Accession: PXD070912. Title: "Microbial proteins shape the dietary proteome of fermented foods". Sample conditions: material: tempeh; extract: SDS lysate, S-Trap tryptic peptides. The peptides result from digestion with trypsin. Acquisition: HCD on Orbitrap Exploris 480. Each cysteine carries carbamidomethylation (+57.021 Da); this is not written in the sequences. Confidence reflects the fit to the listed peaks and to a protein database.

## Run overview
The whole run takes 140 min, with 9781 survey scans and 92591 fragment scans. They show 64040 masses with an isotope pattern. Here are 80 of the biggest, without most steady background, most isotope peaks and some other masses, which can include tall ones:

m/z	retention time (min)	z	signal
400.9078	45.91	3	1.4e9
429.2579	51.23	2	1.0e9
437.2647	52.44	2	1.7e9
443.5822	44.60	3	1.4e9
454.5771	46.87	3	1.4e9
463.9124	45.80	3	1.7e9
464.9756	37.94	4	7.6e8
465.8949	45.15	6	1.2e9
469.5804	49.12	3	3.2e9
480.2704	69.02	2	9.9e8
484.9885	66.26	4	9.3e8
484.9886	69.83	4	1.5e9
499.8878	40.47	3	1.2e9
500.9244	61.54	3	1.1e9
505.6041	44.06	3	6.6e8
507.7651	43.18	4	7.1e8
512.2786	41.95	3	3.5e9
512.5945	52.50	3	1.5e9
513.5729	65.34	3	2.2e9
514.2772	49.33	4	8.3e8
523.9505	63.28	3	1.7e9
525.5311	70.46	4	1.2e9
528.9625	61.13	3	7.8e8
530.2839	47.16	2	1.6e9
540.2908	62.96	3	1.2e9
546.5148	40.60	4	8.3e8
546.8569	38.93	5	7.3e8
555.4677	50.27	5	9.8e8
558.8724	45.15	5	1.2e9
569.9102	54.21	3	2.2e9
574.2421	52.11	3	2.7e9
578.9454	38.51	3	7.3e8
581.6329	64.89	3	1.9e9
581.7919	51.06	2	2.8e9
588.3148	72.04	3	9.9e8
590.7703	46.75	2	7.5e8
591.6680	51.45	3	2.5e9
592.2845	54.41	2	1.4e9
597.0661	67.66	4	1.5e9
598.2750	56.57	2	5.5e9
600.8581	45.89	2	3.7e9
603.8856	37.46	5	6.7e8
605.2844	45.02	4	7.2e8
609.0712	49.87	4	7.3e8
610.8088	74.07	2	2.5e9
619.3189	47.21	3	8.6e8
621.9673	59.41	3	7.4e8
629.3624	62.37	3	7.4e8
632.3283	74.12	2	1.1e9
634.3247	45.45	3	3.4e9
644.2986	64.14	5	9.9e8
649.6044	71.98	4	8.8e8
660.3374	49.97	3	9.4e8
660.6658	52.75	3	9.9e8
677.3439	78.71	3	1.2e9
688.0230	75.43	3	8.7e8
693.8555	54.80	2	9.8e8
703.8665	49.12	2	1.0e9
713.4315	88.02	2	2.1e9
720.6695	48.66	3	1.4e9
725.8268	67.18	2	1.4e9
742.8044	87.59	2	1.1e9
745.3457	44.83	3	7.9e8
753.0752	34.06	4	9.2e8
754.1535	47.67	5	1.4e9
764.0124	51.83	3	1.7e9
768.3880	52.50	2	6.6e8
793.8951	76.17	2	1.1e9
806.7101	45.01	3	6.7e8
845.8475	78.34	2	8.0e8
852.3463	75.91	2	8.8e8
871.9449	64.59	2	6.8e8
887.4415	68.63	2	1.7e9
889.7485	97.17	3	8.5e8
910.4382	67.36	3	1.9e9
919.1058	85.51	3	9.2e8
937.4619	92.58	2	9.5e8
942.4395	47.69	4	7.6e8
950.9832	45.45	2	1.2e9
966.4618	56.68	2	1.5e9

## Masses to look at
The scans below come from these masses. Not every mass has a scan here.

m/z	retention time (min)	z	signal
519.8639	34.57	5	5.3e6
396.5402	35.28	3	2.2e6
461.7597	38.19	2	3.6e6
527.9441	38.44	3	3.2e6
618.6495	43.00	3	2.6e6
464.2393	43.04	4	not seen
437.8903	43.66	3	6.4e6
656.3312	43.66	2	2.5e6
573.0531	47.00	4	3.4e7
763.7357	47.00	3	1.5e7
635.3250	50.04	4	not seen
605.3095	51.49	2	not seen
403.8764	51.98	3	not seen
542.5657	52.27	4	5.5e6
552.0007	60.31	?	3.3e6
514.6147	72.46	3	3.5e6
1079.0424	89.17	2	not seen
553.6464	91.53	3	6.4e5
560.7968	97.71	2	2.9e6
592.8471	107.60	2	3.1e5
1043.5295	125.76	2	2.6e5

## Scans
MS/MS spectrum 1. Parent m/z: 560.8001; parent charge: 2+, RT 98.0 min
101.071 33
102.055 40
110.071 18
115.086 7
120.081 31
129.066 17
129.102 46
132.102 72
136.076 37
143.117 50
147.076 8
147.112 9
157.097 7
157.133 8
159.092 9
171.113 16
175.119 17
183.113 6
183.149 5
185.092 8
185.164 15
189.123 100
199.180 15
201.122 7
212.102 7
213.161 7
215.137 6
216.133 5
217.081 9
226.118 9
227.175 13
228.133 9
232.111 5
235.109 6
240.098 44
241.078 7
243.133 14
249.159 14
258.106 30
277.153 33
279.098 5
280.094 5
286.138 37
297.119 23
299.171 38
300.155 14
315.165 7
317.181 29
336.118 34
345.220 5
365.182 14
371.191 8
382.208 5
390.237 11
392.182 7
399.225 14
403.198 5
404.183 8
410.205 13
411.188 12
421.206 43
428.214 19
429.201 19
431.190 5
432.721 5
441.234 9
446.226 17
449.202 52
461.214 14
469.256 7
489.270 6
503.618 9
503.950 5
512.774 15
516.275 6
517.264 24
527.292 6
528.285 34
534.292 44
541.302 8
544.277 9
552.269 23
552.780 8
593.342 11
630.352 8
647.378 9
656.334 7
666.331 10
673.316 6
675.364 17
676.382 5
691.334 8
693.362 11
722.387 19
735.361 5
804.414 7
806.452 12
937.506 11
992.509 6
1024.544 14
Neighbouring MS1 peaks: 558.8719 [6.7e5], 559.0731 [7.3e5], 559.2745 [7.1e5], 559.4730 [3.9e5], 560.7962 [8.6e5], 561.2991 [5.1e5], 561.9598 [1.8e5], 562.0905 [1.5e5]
Labelled peaks: 132.102 y1 +L | 189.123 y2 +G | 317.181 y3 +Q | 446.226 y4 +E | 171.113 b2 +LG | 286.138 b3 +D | 449.202 b4 +Y | 675.364 b6 +LL | 804.414 b7 +E | 299.171 y3-H2O | 300.155 y3-NH3 | 428.214 y4-H2O | 429.201 y4-NH3 | 541.302 y5-H2O | 431.190 b4-H2O | 544.277 b5-H2O | 143.117 a2 | 421.206 a4 | 647.378 a6 | 336.118 internal-GDY | 371.191 internal-LEQ | 390.237 internal-YLL | 392.182 internal-DYL | 101.071 Q immonium | 102.055 E immonium | 136.076 Y immonium
Interpretation: LGDYLLEQGL 0.50; else LGDYLIEQGL 0.50
The sequence fits with Ile and with Leu.

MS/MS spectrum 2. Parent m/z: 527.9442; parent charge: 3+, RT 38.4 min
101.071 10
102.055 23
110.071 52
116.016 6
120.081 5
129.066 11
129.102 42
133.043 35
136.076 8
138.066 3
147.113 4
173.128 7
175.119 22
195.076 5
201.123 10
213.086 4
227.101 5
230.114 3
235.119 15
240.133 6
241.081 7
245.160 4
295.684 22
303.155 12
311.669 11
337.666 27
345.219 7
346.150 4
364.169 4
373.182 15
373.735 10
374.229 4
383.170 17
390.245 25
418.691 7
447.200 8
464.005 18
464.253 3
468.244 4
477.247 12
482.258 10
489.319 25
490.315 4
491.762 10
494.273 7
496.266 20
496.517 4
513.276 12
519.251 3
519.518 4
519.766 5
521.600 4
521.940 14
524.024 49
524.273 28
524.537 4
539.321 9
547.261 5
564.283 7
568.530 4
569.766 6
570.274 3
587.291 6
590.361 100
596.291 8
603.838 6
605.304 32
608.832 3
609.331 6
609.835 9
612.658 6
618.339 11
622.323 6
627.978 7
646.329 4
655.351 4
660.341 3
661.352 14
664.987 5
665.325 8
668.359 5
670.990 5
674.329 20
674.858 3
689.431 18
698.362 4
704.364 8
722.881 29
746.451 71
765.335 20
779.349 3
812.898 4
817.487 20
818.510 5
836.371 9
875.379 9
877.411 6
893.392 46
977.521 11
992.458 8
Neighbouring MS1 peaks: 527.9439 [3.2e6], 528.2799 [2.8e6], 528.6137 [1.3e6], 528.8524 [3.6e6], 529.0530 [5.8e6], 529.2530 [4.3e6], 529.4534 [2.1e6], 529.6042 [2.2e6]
Labelled peaks: 175.119 y1 +R | 390.245 y3 +SK | 489.319 y4 +V | 245.160 y4(2+) | 590.361 y5 +T | 295.684 y5(2+) | 689.431 y6 +V | 345.219 y6(2+) | 746.451 y7 +G | 817.487 y8 +A | 977.521 y9 +C | 609.835 y11(2+) +LQ | 722.881 y13(2+) +PE | 482.258 y13(3+) | 235.119 b2 +HP | 477.247 b4 +EL | 605.304 b5 +Q | 303.155 b5(2+) | 765.335 b6 +C | 383.170 b6(2+) | 836.371 b7 +A | 418.691 b7(2+) | 893.392 b8 +G | 447.200 b8(2+) | 992.458 b9 +V | 547.261 b10(2+) +T | 346.150 b3-H2O | 587.291 b5-H2O | 875.379 b8-H2O | 521.940 prec-H2O(3+) | 129.066 internal-AG | 173.128 internal-VT-CO | 201.123 internal-VT | 227.101 internal-PE | 468.244 internal-PELQ | 101.071 Q immonium | 102.055 E immonium | 110.071 H immonium | 133.043 C(cam) immonium
Interpretation: HPELQCAGVTVSKR 0.99

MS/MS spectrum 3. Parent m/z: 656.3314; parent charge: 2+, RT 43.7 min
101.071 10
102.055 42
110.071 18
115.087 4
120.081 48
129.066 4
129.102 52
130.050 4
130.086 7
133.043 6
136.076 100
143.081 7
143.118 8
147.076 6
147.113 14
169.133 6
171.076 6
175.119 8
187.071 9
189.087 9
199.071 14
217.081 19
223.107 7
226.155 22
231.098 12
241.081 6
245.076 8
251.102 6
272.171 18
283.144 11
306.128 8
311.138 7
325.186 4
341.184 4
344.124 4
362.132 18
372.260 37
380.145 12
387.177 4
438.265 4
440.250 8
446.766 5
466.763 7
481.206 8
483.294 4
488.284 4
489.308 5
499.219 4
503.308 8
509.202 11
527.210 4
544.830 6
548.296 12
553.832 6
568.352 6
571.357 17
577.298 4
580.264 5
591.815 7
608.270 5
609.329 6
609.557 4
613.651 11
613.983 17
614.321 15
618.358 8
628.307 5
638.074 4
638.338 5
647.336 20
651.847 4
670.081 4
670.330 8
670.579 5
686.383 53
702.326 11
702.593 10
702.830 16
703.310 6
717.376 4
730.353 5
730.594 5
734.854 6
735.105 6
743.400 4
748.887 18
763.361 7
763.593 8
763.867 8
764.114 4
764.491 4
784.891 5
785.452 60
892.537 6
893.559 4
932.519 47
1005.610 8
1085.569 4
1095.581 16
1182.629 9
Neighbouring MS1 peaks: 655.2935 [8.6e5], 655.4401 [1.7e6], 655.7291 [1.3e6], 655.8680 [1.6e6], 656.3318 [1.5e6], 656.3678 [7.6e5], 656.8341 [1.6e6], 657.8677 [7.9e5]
Labelled peaks: 147.113 y1 +K | 372.260 y3 +PK | 571.357 y5 +AQ | 686.383 y6 +D | 785.452 y7 +V | 932.519 y8 +F | 466.763 y8(2+) | 1095.581 y9 +Y | 548.296 y9(2+) | 591.815 y10(2+) +S | 217.081 b2 +ES | 380.145 b3 +Y | 527.210 b4 +F | 129.102 y1-H2O | 130.086 y1-NH3 | 483.294 y4-NH3 | 199.071 b2-H2O | 362.132 b3-H2O | 509.202 b4-H2O | 608.270 b5-H2O | 102.055 a1 | 189.087 a2 | 499.219 a4 | 187.071 internal-DA | 223.107 internal-SY-CO | 251.102 internal-SY | 283.144 internal-YF-CO | 311.138 internal-YF | 101.071 Q immonium | 120.081 F immonium | 136.076 Y immonium
Interpretation: ESYFVDAQPKK 0.99
Likely interfering peptide: KPDVKPVQITEG/2 at m/z 655.87, with 226.155 b2 | 306.128 y3 | 341.184 b3 | 440.250 b4 | 1005.610 b9 | 1182.629 y11

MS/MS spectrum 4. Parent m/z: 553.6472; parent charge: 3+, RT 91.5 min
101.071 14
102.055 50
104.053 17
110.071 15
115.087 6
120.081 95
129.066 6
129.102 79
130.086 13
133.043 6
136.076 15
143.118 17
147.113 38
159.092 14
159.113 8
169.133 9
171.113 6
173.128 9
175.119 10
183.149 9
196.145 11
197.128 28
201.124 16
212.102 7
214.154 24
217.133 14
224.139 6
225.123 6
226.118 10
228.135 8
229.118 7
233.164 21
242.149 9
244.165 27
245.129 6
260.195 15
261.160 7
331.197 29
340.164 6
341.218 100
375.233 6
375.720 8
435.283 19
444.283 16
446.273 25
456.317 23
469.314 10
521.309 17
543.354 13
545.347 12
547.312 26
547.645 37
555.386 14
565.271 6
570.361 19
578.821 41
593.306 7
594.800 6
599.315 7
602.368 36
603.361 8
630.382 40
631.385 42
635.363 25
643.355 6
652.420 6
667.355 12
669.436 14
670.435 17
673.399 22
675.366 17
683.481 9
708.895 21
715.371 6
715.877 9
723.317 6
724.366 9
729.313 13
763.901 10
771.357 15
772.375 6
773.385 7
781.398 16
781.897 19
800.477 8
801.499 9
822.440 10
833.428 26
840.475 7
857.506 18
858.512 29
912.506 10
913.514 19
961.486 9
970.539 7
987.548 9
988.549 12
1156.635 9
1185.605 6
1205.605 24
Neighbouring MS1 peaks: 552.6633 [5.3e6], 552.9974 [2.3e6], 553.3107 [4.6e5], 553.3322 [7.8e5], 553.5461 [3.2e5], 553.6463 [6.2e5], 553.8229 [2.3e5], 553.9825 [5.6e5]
Labelled peaks: 147.113 y1 +K | 260.195 y2 +L | 456.317 y4 +PV | 555.386 y5 +V | 683.481 y6 +K | 435.283 y7(2+) +W | 521.309 y9(2+) +GD | 1156.635 y10 +D | 578.821 y10(2+) | 635.363 y11(2+) +I | 708.895 y12(2+) +F | 242.149 b2 +QL | 129.102 y1-H2O | 130.086 y1-NH3 | 224.139 b2-H2O | 225.123 b2-NH3 | 599.315 b5-H2O | 101.071 a1 | 214.154 a2 | 547.312 prec-H2O(3+) | 120.081 F immonium | 159.092 W immonium | 547.645 prec-H2O(3+) isotope
Interpretation: QLFIDGDWKVPVLK via the M+1 peak 0.99

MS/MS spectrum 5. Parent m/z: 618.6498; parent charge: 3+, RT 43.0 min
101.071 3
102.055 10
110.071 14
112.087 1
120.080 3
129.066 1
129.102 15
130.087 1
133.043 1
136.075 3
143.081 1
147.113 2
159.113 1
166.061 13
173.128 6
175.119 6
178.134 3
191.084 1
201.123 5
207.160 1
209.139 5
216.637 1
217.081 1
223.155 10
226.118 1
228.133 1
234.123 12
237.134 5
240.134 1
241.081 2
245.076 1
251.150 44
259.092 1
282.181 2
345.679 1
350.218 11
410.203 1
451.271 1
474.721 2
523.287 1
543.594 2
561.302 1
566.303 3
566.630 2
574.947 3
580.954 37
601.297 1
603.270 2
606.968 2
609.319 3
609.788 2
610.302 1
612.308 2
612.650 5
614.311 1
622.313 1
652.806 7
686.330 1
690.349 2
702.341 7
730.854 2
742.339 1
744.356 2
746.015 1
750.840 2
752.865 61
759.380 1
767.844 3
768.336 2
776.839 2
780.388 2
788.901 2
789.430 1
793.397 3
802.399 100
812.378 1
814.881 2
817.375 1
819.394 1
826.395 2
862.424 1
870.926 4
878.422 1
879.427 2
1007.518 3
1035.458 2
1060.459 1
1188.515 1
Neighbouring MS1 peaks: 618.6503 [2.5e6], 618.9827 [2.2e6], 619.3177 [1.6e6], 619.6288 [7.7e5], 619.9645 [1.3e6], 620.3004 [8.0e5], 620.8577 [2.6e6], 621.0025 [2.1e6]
Labelled peaks: 175.119 y1 +R | 216.637 y3(2+) +TR | 690.349 y5 +EE | 345.679 y5(2+) | 819.394 y6 +E | 410.203 y6(2+) | 474.721 y7(2+) +E | 603.270 y9(2+) +QE | 652.806 y10(2+) +V | 702.341 y11(2+) +V | 752.865 y12(2+) +T | 802.399 y13(2+) +V | 870.926 y14(2+) +H | 580.954 y14(3+) | 251.150 b2 +LH | 350.218 b3 +V | 1060.459 y8-NH3 | 1188.515 y9-NH3 | 744.356 y12-NH3(2+) | 793.397 y13-H2O(2+) | 223.155 a2 | 612.650 prec-H2O(3+) | 173.128 internal-VT-CO | 201.123 internal-VT | 209.139 internal-HV-CO | 228.133 internal-VQ | 237.134 internal-HV | 241.081 internal-EE-H2O | 259.092 internal-EE | 101.071 Q immonium | 102.055 E immonium | 110.071 H immonium | 112.087 R-NH3 immonium
Interpretation: LHVTVVQEEEEETRR 0.99

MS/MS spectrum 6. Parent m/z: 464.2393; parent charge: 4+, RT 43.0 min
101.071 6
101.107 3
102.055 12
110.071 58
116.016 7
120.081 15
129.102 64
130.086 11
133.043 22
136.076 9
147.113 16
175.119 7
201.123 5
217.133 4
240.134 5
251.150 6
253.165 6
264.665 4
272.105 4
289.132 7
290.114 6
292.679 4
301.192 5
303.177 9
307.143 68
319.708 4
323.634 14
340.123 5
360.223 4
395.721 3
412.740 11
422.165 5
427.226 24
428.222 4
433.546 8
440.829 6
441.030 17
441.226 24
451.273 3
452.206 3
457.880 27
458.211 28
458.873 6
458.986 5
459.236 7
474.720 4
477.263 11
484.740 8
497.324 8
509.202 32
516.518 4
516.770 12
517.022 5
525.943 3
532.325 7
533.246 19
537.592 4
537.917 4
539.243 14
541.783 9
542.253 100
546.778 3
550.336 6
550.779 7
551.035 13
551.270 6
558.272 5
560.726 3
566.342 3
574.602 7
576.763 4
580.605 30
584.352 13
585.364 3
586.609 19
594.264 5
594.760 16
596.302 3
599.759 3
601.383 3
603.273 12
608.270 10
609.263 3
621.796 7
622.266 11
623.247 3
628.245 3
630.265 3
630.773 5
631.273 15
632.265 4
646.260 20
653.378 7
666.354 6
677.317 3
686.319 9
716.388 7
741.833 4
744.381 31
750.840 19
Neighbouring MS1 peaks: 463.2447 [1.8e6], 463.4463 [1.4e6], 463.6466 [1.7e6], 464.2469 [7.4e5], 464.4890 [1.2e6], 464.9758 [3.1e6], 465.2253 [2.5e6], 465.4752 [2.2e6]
Same neutral mass as scan 5, at another charge and at about the same time. The peaks in common include that scan's b2, y1, y7(2+) and y9(2+).
Labelled peaks: 175.119 y1 +R | 474.720 y7(2+) | 539.243 y8(2+) +E | 603.273 y9(2+) +Q | 251.150 b2 +LH | 550.336 b5 +VTV | 594.264 y9-H2O(2+) | 594.760 y9-NH3(2+) | 217.133 b4-H2O(2+) | 532.325 b5-H2O | 101.071 Q immonium | 102.055 E immonium | 110.071 H immonium
Interpretation: LHVTVVQEEEEETRR 0.90

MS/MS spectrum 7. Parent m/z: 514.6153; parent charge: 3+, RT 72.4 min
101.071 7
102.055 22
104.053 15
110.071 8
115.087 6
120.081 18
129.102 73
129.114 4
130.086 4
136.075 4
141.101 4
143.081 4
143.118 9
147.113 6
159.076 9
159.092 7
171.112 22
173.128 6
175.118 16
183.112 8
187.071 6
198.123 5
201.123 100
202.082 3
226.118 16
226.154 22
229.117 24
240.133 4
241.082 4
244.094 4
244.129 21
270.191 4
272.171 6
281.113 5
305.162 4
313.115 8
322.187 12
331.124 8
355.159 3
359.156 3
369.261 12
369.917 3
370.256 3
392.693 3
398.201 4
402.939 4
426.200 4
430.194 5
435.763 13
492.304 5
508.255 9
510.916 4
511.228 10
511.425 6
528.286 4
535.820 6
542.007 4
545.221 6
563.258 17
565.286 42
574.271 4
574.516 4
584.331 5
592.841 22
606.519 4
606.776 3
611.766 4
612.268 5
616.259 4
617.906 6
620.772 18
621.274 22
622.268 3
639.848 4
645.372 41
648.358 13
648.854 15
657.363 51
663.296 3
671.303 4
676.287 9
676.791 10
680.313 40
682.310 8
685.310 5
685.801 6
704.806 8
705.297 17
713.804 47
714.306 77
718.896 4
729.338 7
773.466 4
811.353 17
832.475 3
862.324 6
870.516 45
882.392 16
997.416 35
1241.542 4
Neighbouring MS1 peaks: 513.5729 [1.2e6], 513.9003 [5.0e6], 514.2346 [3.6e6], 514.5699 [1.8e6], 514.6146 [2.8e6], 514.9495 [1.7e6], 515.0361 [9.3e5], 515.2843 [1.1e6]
Labelled peaks: 175.118 y1 +R | 272.171 y2 +P | 645.372 y5 +PYL | 773.466 y6 +K | 870.516 y7 +P | 435.763 y7(2+) | 492.304 y8(2+) +L | 535.820 y9(2+) +S | 592.841 y10(2+) +N | 657.363 y11(2+) +E | 229.117 b2 +DL | 584.331 y10-NH3(2+) | 648.358 y11-H2O(2+) | 648.854 y11-NH3(2+) | 201.123 a2 | 313.115 internal-ENS-H2O | 331.124 internal-ENS | 102.055 E immonium | 129.114 R immonium | 136.075 Y immonium
Interpretation: DLENSLPKPYLPR 0.99

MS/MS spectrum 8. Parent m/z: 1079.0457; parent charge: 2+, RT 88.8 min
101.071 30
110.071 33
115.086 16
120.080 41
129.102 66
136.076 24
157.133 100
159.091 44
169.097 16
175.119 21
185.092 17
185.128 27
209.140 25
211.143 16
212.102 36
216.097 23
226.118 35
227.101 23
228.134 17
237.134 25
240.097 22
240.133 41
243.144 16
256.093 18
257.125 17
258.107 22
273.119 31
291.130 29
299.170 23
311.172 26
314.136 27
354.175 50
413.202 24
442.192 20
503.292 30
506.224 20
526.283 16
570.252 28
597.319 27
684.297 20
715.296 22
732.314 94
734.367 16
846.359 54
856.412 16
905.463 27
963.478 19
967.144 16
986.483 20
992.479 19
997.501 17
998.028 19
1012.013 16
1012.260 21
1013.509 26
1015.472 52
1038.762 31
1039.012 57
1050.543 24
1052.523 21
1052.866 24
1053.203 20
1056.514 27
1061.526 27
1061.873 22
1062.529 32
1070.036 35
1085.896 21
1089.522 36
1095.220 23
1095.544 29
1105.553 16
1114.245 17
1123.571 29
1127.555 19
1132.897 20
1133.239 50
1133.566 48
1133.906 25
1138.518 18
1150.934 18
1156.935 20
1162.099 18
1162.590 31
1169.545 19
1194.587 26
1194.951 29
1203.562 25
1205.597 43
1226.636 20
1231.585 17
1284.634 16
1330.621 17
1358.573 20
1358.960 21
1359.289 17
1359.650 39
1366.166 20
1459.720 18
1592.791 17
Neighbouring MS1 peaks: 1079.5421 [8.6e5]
Labelled peaks: no ion series assigned
Interpretation: unassigned

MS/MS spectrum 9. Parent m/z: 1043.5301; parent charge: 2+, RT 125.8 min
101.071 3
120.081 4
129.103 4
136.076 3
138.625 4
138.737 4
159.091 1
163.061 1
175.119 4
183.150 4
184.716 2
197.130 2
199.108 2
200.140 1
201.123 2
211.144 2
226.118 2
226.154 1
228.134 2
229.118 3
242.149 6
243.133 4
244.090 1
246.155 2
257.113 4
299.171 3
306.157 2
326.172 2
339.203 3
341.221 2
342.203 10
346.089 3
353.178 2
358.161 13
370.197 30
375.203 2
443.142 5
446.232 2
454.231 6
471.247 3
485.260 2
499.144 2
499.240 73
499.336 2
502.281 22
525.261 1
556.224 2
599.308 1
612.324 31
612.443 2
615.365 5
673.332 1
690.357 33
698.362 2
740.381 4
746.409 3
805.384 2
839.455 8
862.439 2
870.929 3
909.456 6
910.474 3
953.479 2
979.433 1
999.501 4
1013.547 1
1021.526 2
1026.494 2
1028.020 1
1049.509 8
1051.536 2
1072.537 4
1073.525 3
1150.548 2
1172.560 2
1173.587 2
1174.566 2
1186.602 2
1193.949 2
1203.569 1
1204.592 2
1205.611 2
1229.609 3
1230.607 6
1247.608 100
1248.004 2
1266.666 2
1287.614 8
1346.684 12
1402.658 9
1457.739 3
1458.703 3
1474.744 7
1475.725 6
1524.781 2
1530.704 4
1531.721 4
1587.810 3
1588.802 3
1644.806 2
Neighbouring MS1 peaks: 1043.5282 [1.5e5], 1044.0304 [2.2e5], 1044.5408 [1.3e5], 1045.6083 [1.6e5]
Labelled peaks: 175.119 y1 +R | 246.155 y2 +A | 375.203 y3 +E | 446.232 y4 +A | 690.357 y6 +PF | 805.384 y7 +D | 1049.509 y9 +PF | 525.261 y9(2+) | 1150.548 y10 +T | 1247.608 y11 +P | 1346.684 y12 +V | 1474.744 y13 +Q | 1587.810 y14 +I | 257.113 b2 +[Acetyl]-VD | 370.197 b3 +L | 499.240 b4 +E | 612.324 b5 +I | 740.381 b6 +Q | 839.455 b7 +V | 673.332 y6-NH3 | 1229.609 y11-H2O | 1475.725 b13-H2O | 229.118 a2 | 342.203 a3 | 471.247 a4 | 197.130 internal-VP | 199.108 internal-PT | 200.140 internal-QV-CO | 228.134 internal-QV | 242.149 internal-IQ | 243.133 internal-LE | 341.221 internal-IQV | 358.161 internal-DLE | 101.071 Q immonium | 120.081 F immonium | 1588.802 y14 isotope
Interpretation: [Acetyl]-VDLEIQVPTPFDPFAEAR 0.99

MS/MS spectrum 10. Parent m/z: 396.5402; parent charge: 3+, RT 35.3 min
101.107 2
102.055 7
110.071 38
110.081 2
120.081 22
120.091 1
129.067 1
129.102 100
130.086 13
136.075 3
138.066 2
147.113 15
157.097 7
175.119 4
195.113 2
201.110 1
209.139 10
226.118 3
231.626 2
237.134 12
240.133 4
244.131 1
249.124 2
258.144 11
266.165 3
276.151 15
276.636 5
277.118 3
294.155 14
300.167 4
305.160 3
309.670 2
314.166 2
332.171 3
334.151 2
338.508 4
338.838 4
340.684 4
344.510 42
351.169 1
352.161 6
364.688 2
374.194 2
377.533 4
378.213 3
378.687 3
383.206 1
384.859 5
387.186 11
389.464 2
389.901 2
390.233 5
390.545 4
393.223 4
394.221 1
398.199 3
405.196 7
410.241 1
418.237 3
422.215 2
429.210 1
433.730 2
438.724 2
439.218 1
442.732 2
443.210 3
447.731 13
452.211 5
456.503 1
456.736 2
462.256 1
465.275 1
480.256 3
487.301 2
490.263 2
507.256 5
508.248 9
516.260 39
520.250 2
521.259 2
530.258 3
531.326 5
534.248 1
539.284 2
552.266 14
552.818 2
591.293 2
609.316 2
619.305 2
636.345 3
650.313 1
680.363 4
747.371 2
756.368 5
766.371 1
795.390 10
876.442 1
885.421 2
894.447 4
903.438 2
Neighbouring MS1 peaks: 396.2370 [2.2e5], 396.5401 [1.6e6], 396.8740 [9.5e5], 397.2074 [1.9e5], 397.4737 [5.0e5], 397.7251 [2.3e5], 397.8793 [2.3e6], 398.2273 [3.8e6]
Labelled peaks: 147.113 y1 +K | 276.151 y2 +E | 405.196 y3 +E | 552.266 y4 +F | 276.636 y4(2+) | 680.363 y5 +K | 340.684 y5(2+) | 795.390 y6 +D | 398.199 y6(2+) | 894.447 y7 +V | 447.731 y7(2+) | 516.260 y8(2+) +H | 344.510 y8(3+) | 377.533 y9(3+) +V | 157.097 b2 +GV | 294.155 b3 +H | 393.223 b4 +V | 508.248 b5 +D | 636.345 b6 +K | 456.736 b8(2+) +FE | 521.259 b9(2+) +E | 130.086 y1-NH3 | 258.144 y2-H2O | 387.186 y3-H2O | 534.248 y4-H2O | 332.171 y5-NH3(2+) | 876.442 y7-H2O | 438.724 y7-H2O(2+) | 439.218 y7-NH3(2+) | 507.256 y8-H2O(2+) | 309.670 b6-H2O(2+) | 383.206 b7-H2O(2+) | 129.102 a2 | 266.165 a3 | 480.256 a5 | 209.139 internal-VH-CO | 237.134 internal-VH | 244.131 internal-DK | 249.124 internal-FE-CO | 277.118 internal-FE | 352.161 internal-HVD | 490.263 internal-VDKF | 101.107 K immonium | 102.055 E immonium | 110.071 H immonium | 120.081 F immonium
Interpretation: GVHVDKFEEK 0.99

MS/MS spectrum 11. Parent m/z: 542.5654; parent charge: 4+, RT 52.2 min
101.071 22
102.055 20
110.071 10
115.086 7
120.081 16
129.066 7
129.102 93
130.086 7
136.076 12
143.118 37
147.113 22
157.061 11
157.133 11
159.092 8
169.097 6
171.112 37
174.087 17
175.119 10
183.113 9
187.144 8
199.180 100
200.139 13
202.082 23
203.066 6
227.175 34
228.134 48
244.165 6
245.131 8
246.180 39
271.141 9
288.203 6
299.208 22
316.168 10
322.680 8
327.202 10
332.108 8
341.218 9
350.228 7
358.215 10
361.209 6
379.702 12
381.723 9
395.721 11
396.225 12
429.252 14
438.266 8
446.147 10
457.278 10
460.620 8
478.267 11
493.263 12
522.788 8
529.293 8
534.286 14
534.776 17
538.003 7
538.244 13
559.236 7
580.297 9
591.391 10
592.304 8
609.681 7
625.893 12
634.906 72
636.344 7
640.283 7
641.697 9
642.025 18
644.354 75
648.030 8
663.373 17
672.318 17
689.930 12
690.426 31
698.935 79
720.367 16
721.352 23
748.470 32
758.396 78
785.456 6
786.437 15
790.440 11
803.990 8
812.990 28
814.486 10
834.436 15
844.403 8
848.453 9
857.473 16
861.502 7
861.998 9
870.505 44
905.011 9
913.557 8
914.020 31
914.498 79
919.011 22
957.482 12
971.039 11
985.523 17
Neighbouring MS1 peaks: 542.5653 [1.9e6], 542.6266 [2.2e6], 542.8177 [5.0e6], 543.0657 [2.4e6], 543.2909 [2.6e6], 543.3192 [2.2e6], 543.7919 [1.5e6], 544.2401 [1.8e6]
Labelled peaks: 147.113 y1 +K | 246.180 y2 +V | 361.209 y3 +D | 244.165 y6(3+) +IKK | 591.391 y10(2+) | 634.906 y11(2+) +S | 698.935 y12(2+) +Q | 748.470 y13(2+) +V | 812.990 y14(2+) +E | 870.505 y15(2+) +D | 914.020 y16(2+) +S | 609.681 y16(3+) | 971.039 y17(2+) +N | 227.175 b2 +II | 341.218 b3 +N | 672.318 b6 +SDE | 129.102 y1-H2O | 130.086 y1-NH3 | 689.930 y12-H2O(2+) | 690.426 y12-NH3(2+) | 803.990 y14-H2O(2+) | 861.502 y15-H2O(2+) | 861.998 y15-NH3(2+) | 905.011 y16-H2O(2+) | 199.180 a2 | 332.108 internal-SDE | 101.071 Q immonium | 102.055 E immonium
Interpretation: IINSDEVQSVVRPIKKDVK 0.99

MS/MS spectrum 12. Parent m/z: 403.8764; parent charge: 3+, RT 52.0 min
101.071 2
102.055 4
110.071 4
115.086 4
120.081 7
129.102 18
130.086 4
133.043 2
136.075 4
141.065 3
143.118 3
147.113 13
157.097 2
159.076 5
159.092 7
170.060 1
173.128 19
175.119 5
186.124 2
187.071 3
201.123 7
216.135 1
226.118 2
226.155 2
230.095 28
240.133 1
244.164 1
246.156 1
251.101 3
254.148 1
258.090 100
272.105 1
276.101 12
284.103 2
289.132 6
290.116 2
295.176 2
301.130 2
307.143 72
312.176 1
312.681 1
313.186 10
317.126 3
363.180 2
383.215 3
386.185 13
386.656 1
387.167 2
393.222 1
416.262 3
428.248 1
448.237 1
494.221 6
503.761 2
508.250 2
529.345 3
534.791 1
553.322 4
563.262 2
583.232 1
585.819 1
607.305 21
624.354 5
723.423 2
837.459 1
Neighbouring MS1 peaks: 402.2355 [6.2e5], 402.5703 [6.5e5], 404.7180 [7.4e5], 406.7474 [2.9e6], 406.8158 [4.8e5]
Labelled peaks: 175.119 y1 +R | 312.176 y2 +H | 383.215 y3 +A | 553.322 y5 +GI | 624.354 y6 +A | 312.681 y6(2+) | 723.423 y7 +V | 837.459 y8 +N | 187.071 b2 +GE | 503.761 y9-NH3(2+) | 159.076 a2 | 102.055 E immonium | 110.071 H immonium | 159.092 W immonium
Interpretation: GEWNVAGIAHR 0.90

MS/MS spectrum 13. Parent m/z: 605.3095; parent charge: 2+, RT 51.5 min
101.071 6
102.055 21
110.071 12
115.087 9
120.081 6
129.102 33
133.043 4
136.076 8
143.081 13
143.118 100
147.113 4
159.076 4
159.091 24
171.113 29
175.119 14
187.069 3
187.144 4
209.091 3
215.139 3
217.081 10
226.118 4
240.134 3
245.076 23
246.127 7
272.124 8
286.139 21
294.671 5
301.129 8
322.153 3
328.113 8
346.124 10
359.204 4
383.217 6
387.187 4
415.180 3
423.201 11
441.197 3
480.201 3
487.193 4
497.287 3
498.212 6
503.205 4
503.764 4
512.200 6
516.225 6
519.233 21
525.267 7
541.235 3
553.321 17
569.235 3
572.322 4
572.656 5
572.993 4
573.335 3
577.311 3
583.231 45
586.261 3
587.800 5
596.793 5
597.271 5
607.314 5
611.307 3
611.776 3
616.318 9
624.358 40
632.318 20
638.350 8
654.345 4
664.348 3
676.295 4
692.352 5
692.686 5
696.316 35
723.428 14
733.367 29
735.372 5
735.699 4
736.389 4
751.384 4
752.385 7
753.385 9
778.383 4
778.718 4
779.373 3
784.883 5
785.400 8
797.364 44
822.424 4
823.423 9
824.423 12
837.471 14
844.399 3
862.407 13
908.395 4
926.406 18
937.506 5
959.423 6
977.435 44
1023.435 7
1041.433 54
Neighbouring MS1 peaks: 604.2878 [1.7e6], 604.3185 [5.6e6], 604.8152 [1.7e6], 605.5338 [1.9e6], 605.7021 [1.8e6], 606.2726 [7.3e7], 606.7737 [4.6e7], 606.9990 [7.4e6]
The same neutral mass as scan 12, in a different charge state and at about the same time. Shared peaks include scan 12's b2, y1, y3, y5, y6, y7 and y8.
Labelled peaks: 175.119 y1 +R | 383.217 y3 +AH | 553.321 y5 +GI | 624.358 y6 +A | 723.428 y7 +V | 837.471 y8 +N | 187.069 b2 +GE | 487.193 b4 +WN | 586.261 b5 +V | 503.764 y9-NH3(2+) | 569.235 b5-NH3 | 696.316 b7-H2O | 159.076 a2 | 596.793 prec-NH3(2+) | 102.055 E immonium | 110.071 H immonium | 159.091 W immonium
Interpretation: GEWNVAGIAHR 0.99

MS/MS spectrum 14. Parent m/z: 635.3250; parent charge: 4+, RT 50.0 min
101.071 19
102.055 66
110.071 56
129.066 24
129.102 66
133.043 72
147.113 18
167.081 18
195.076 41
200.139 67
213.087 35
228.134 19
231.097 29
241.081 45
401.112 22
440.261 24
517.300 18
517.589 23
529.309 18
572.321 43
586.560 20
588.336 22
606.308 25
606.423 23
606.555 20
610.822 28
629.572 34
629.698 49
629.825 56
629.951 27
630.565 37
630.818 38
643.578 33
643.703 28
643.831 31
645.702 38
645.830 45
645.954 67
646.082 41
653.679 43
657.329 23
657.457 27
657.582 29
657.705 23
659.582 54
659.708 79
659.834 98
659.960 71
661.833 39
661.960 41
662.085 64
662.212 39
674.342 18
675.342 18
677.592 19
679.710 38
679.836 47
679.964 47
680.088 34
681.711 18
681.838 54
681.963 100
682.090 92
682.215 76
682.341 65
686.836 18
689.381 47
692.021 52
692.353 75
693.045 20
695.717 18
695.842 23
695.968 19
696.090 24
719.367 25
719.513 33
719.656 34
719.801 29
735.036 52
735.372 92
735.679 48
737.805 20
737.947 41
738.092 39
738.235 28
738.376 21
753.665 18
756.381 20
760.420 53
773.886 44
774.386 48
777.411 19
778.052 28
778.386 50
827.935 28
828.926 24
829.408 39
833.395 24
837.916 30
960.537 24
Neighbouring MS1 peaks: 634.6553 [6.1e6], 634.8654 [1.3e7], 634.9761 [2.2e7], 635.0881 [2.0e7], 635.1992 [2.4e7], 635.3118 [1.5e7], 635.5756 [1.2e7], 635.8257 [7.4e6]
Labelled peaks: 147.113 y1 +K | 517.300 y5 | 588.336 y6 +A | 689.381 y7 +T | 760.420 y8 +A | 960.537 y10 +SL | 833.395 b15(2+) | 129.102 y1-H2O | 630.818 prec-H2O(4+) | 101.071 Q immonium | 102.055 E immonium | 110.071 H immonium
Interpretation: HQEENKGNDKPSTISLATAAIADK 0.90

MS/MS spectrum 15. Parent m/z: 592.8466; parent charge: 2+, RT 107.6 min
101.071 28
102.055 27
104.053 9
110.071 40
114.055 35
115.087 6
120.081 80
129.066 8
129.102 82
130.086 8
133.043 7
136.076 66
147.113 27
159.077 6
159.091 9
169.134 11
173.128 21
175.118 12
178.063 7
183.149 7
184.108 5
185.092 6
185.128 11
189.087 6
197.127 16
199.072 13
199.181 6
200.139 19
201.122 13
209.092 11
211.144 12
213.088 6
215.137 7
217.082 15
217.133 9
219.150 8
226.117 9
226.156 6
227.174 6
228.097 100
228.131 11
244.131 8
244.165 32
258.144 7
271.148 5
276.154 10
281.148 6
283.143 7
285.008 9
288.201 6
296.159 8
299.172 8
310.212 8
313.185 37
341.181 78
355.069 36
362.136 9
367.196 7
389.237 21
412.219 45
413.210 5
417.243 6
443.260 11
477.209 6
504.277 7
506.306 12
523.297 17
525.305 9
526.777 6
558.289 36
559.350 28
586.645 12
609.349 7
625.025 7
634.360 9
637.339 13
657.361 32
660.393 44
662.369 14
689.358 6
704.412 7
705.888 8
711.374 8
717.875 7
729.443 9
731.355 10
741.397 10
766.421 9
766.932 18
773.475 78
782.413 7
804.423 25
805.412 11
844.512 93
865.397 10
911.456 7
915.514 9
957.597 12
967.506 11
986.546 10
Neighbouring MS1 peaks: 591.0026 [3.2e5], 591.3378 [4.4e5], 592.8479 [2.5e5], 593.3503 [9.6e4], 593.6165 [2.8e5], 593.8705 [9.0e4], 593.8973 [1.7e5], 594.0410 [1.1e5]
Labelled peaks: 147.113 y1 +K | 276.154 y2 +E | 389.237 y3 +L | 559.350 y5 +GI | 660.393 y6 +T | 773.475 y7 +L | 844.512 y8 +A | 957.597 y9 +L | 114.055 b1 +[Acetyl]-A | 228.097 b2 +N | 341.181 b3 +L | 412.219 b4 +A | 525.305 b5 +L | 129.102 y1-H2O | 130.086 y1-NH3 | 258.144 y2-H2O | 313.185 a3 | 299.172 internal-NLA | 102.055 E immonium
Interpretation: [Acetyl]-ANLALTGILEK 0.99

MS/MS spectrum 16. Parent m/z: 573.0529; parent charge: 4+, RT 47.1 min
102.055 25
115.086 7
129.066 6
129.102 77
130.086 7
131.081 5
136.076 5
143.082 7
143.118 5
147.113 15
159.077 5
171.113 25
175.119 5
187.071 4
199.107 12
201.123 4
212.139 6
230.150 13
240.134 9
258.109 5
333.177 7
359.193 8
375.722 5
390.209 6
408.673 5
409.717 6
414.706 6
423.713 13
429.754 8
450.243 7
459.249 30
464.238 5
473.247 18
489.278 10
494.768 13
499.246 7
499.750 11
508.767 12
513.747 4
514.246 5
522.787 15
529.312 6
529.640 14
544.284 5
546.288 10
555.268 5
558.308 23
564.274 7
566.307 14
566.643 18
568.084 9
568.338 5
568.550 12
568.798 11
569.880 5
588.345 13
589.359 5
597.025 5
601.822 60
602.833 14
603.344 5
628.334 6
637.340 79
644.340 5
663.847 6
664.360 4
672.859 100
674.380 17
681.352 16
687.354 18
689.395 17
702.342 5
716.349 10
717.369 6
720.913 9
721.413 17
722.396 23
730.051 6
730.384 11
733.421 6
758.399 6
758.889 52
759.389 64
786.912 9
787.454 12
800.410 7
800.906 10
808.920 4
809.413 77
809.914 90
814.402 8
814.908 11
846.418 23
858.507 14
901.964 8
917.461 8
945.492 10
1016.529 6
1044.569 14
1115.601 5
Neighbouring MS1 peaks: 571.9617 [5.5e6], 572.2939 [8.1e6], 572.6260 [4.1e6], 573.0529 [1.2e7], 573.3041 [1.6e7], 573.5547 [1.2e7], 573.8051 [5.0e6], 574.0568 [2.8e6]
Labelled peaks: 147.113 y1 +K | 333.177 y3 +GE | 546.288 y5 +NV | 674.380 y6 +K | 858.507 y8 +AL | 429.754 y8(2+) | 1044.569 y10 +GE | 522.787 y10(2+) | 1115.601 y11 +A | 558.308 y11(2+) | 601.822 y12(2+) +S | 637.340 y13(2+) +A | 672.859 y14(2+) +A | 722.396 y15(2+) +V | 786.912 y16(2+) +E | 901.964 y18(2+) +TE | 644.340 y19(3+) +K | 687.354 y20(3+) +E | 730.051 y21(3+) +K | 230.150 b2 +TK | 359.193 b3 +E | 717.369 b6 +KTE | 846.418 b7 +E | 423.713 b7(2+) | 945.492 b8 +V | 473.247 b8(2+) | 1016.529 b9 +A | 508.767 b9(2+) | 544.284 b10(2+) +A | 716.349 b14(2+) | 129.102 y1-H2O | 130.086 y1-NH3 | 628.334 y13-H2O(2+) | 663.847 y14-H2O(2+) | 212.139 b2-H2O | 414.706 b7-H2O(2+) | 464.238 b8-H2O(2+) | 568.550 prec-H2O(4+) | 568.798 prec-NH3(4+) | 115.086 internal-AA-CO | 129.066 internal-AG | 131.081 internal-AS-CO | 143.082 internal-AA | 143.118 internal-VA-CO | 159.077 internal-AS | 171.113 internal-VA | 187.071 internal-GE | 258.109 internal-AGE | 102.055 E immonium | 730.384 y21(3+) isotope
Interpretation: TKEKTEEVAASAGEALKNVGEK 0.99

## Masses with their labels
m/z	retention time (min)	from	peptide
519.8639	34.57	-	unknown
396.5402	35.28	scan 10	GVHVDKFEEK
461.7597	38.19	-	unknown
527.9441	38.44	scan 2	HPELQCAGVTVSKR
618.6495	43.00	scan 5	LHVTVVQEEEEETRR
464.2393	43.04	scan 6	LHVTVVQEEEEETRR
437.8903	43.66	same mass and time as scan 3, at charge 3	ESYFVDAQPKK
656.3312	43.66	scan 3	ESYFVDAQPKK
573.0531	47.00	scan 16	TKEKTEEVAASAGEALKNVGEK
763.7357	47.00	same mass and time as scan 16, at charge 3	TKEKTEEVAASAGEALKNVGEK
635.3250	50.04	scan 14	HQEENKGNDKPSTISLATAAIADK
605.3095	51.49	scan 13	GEWNVAGIAHR
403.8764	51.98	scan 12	GEWNVAGIAHR
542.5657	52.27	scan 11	IINSDEVQSVVRPIKKDVK
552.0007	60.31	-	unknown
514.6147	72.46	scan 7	DLENSLPKPYLPR
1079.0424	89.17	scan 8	unknown
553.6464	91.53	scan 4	QLFIDGDWKVPVLK via the M+1 peak
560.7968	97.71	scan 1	LGDYLLEQGL (I or L uncertain)
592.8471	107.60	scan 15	[Acetyl]-ANLALTGILEK
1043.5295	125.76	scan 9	[Acetyl]-VDLEIQVPTPFDPFAEAR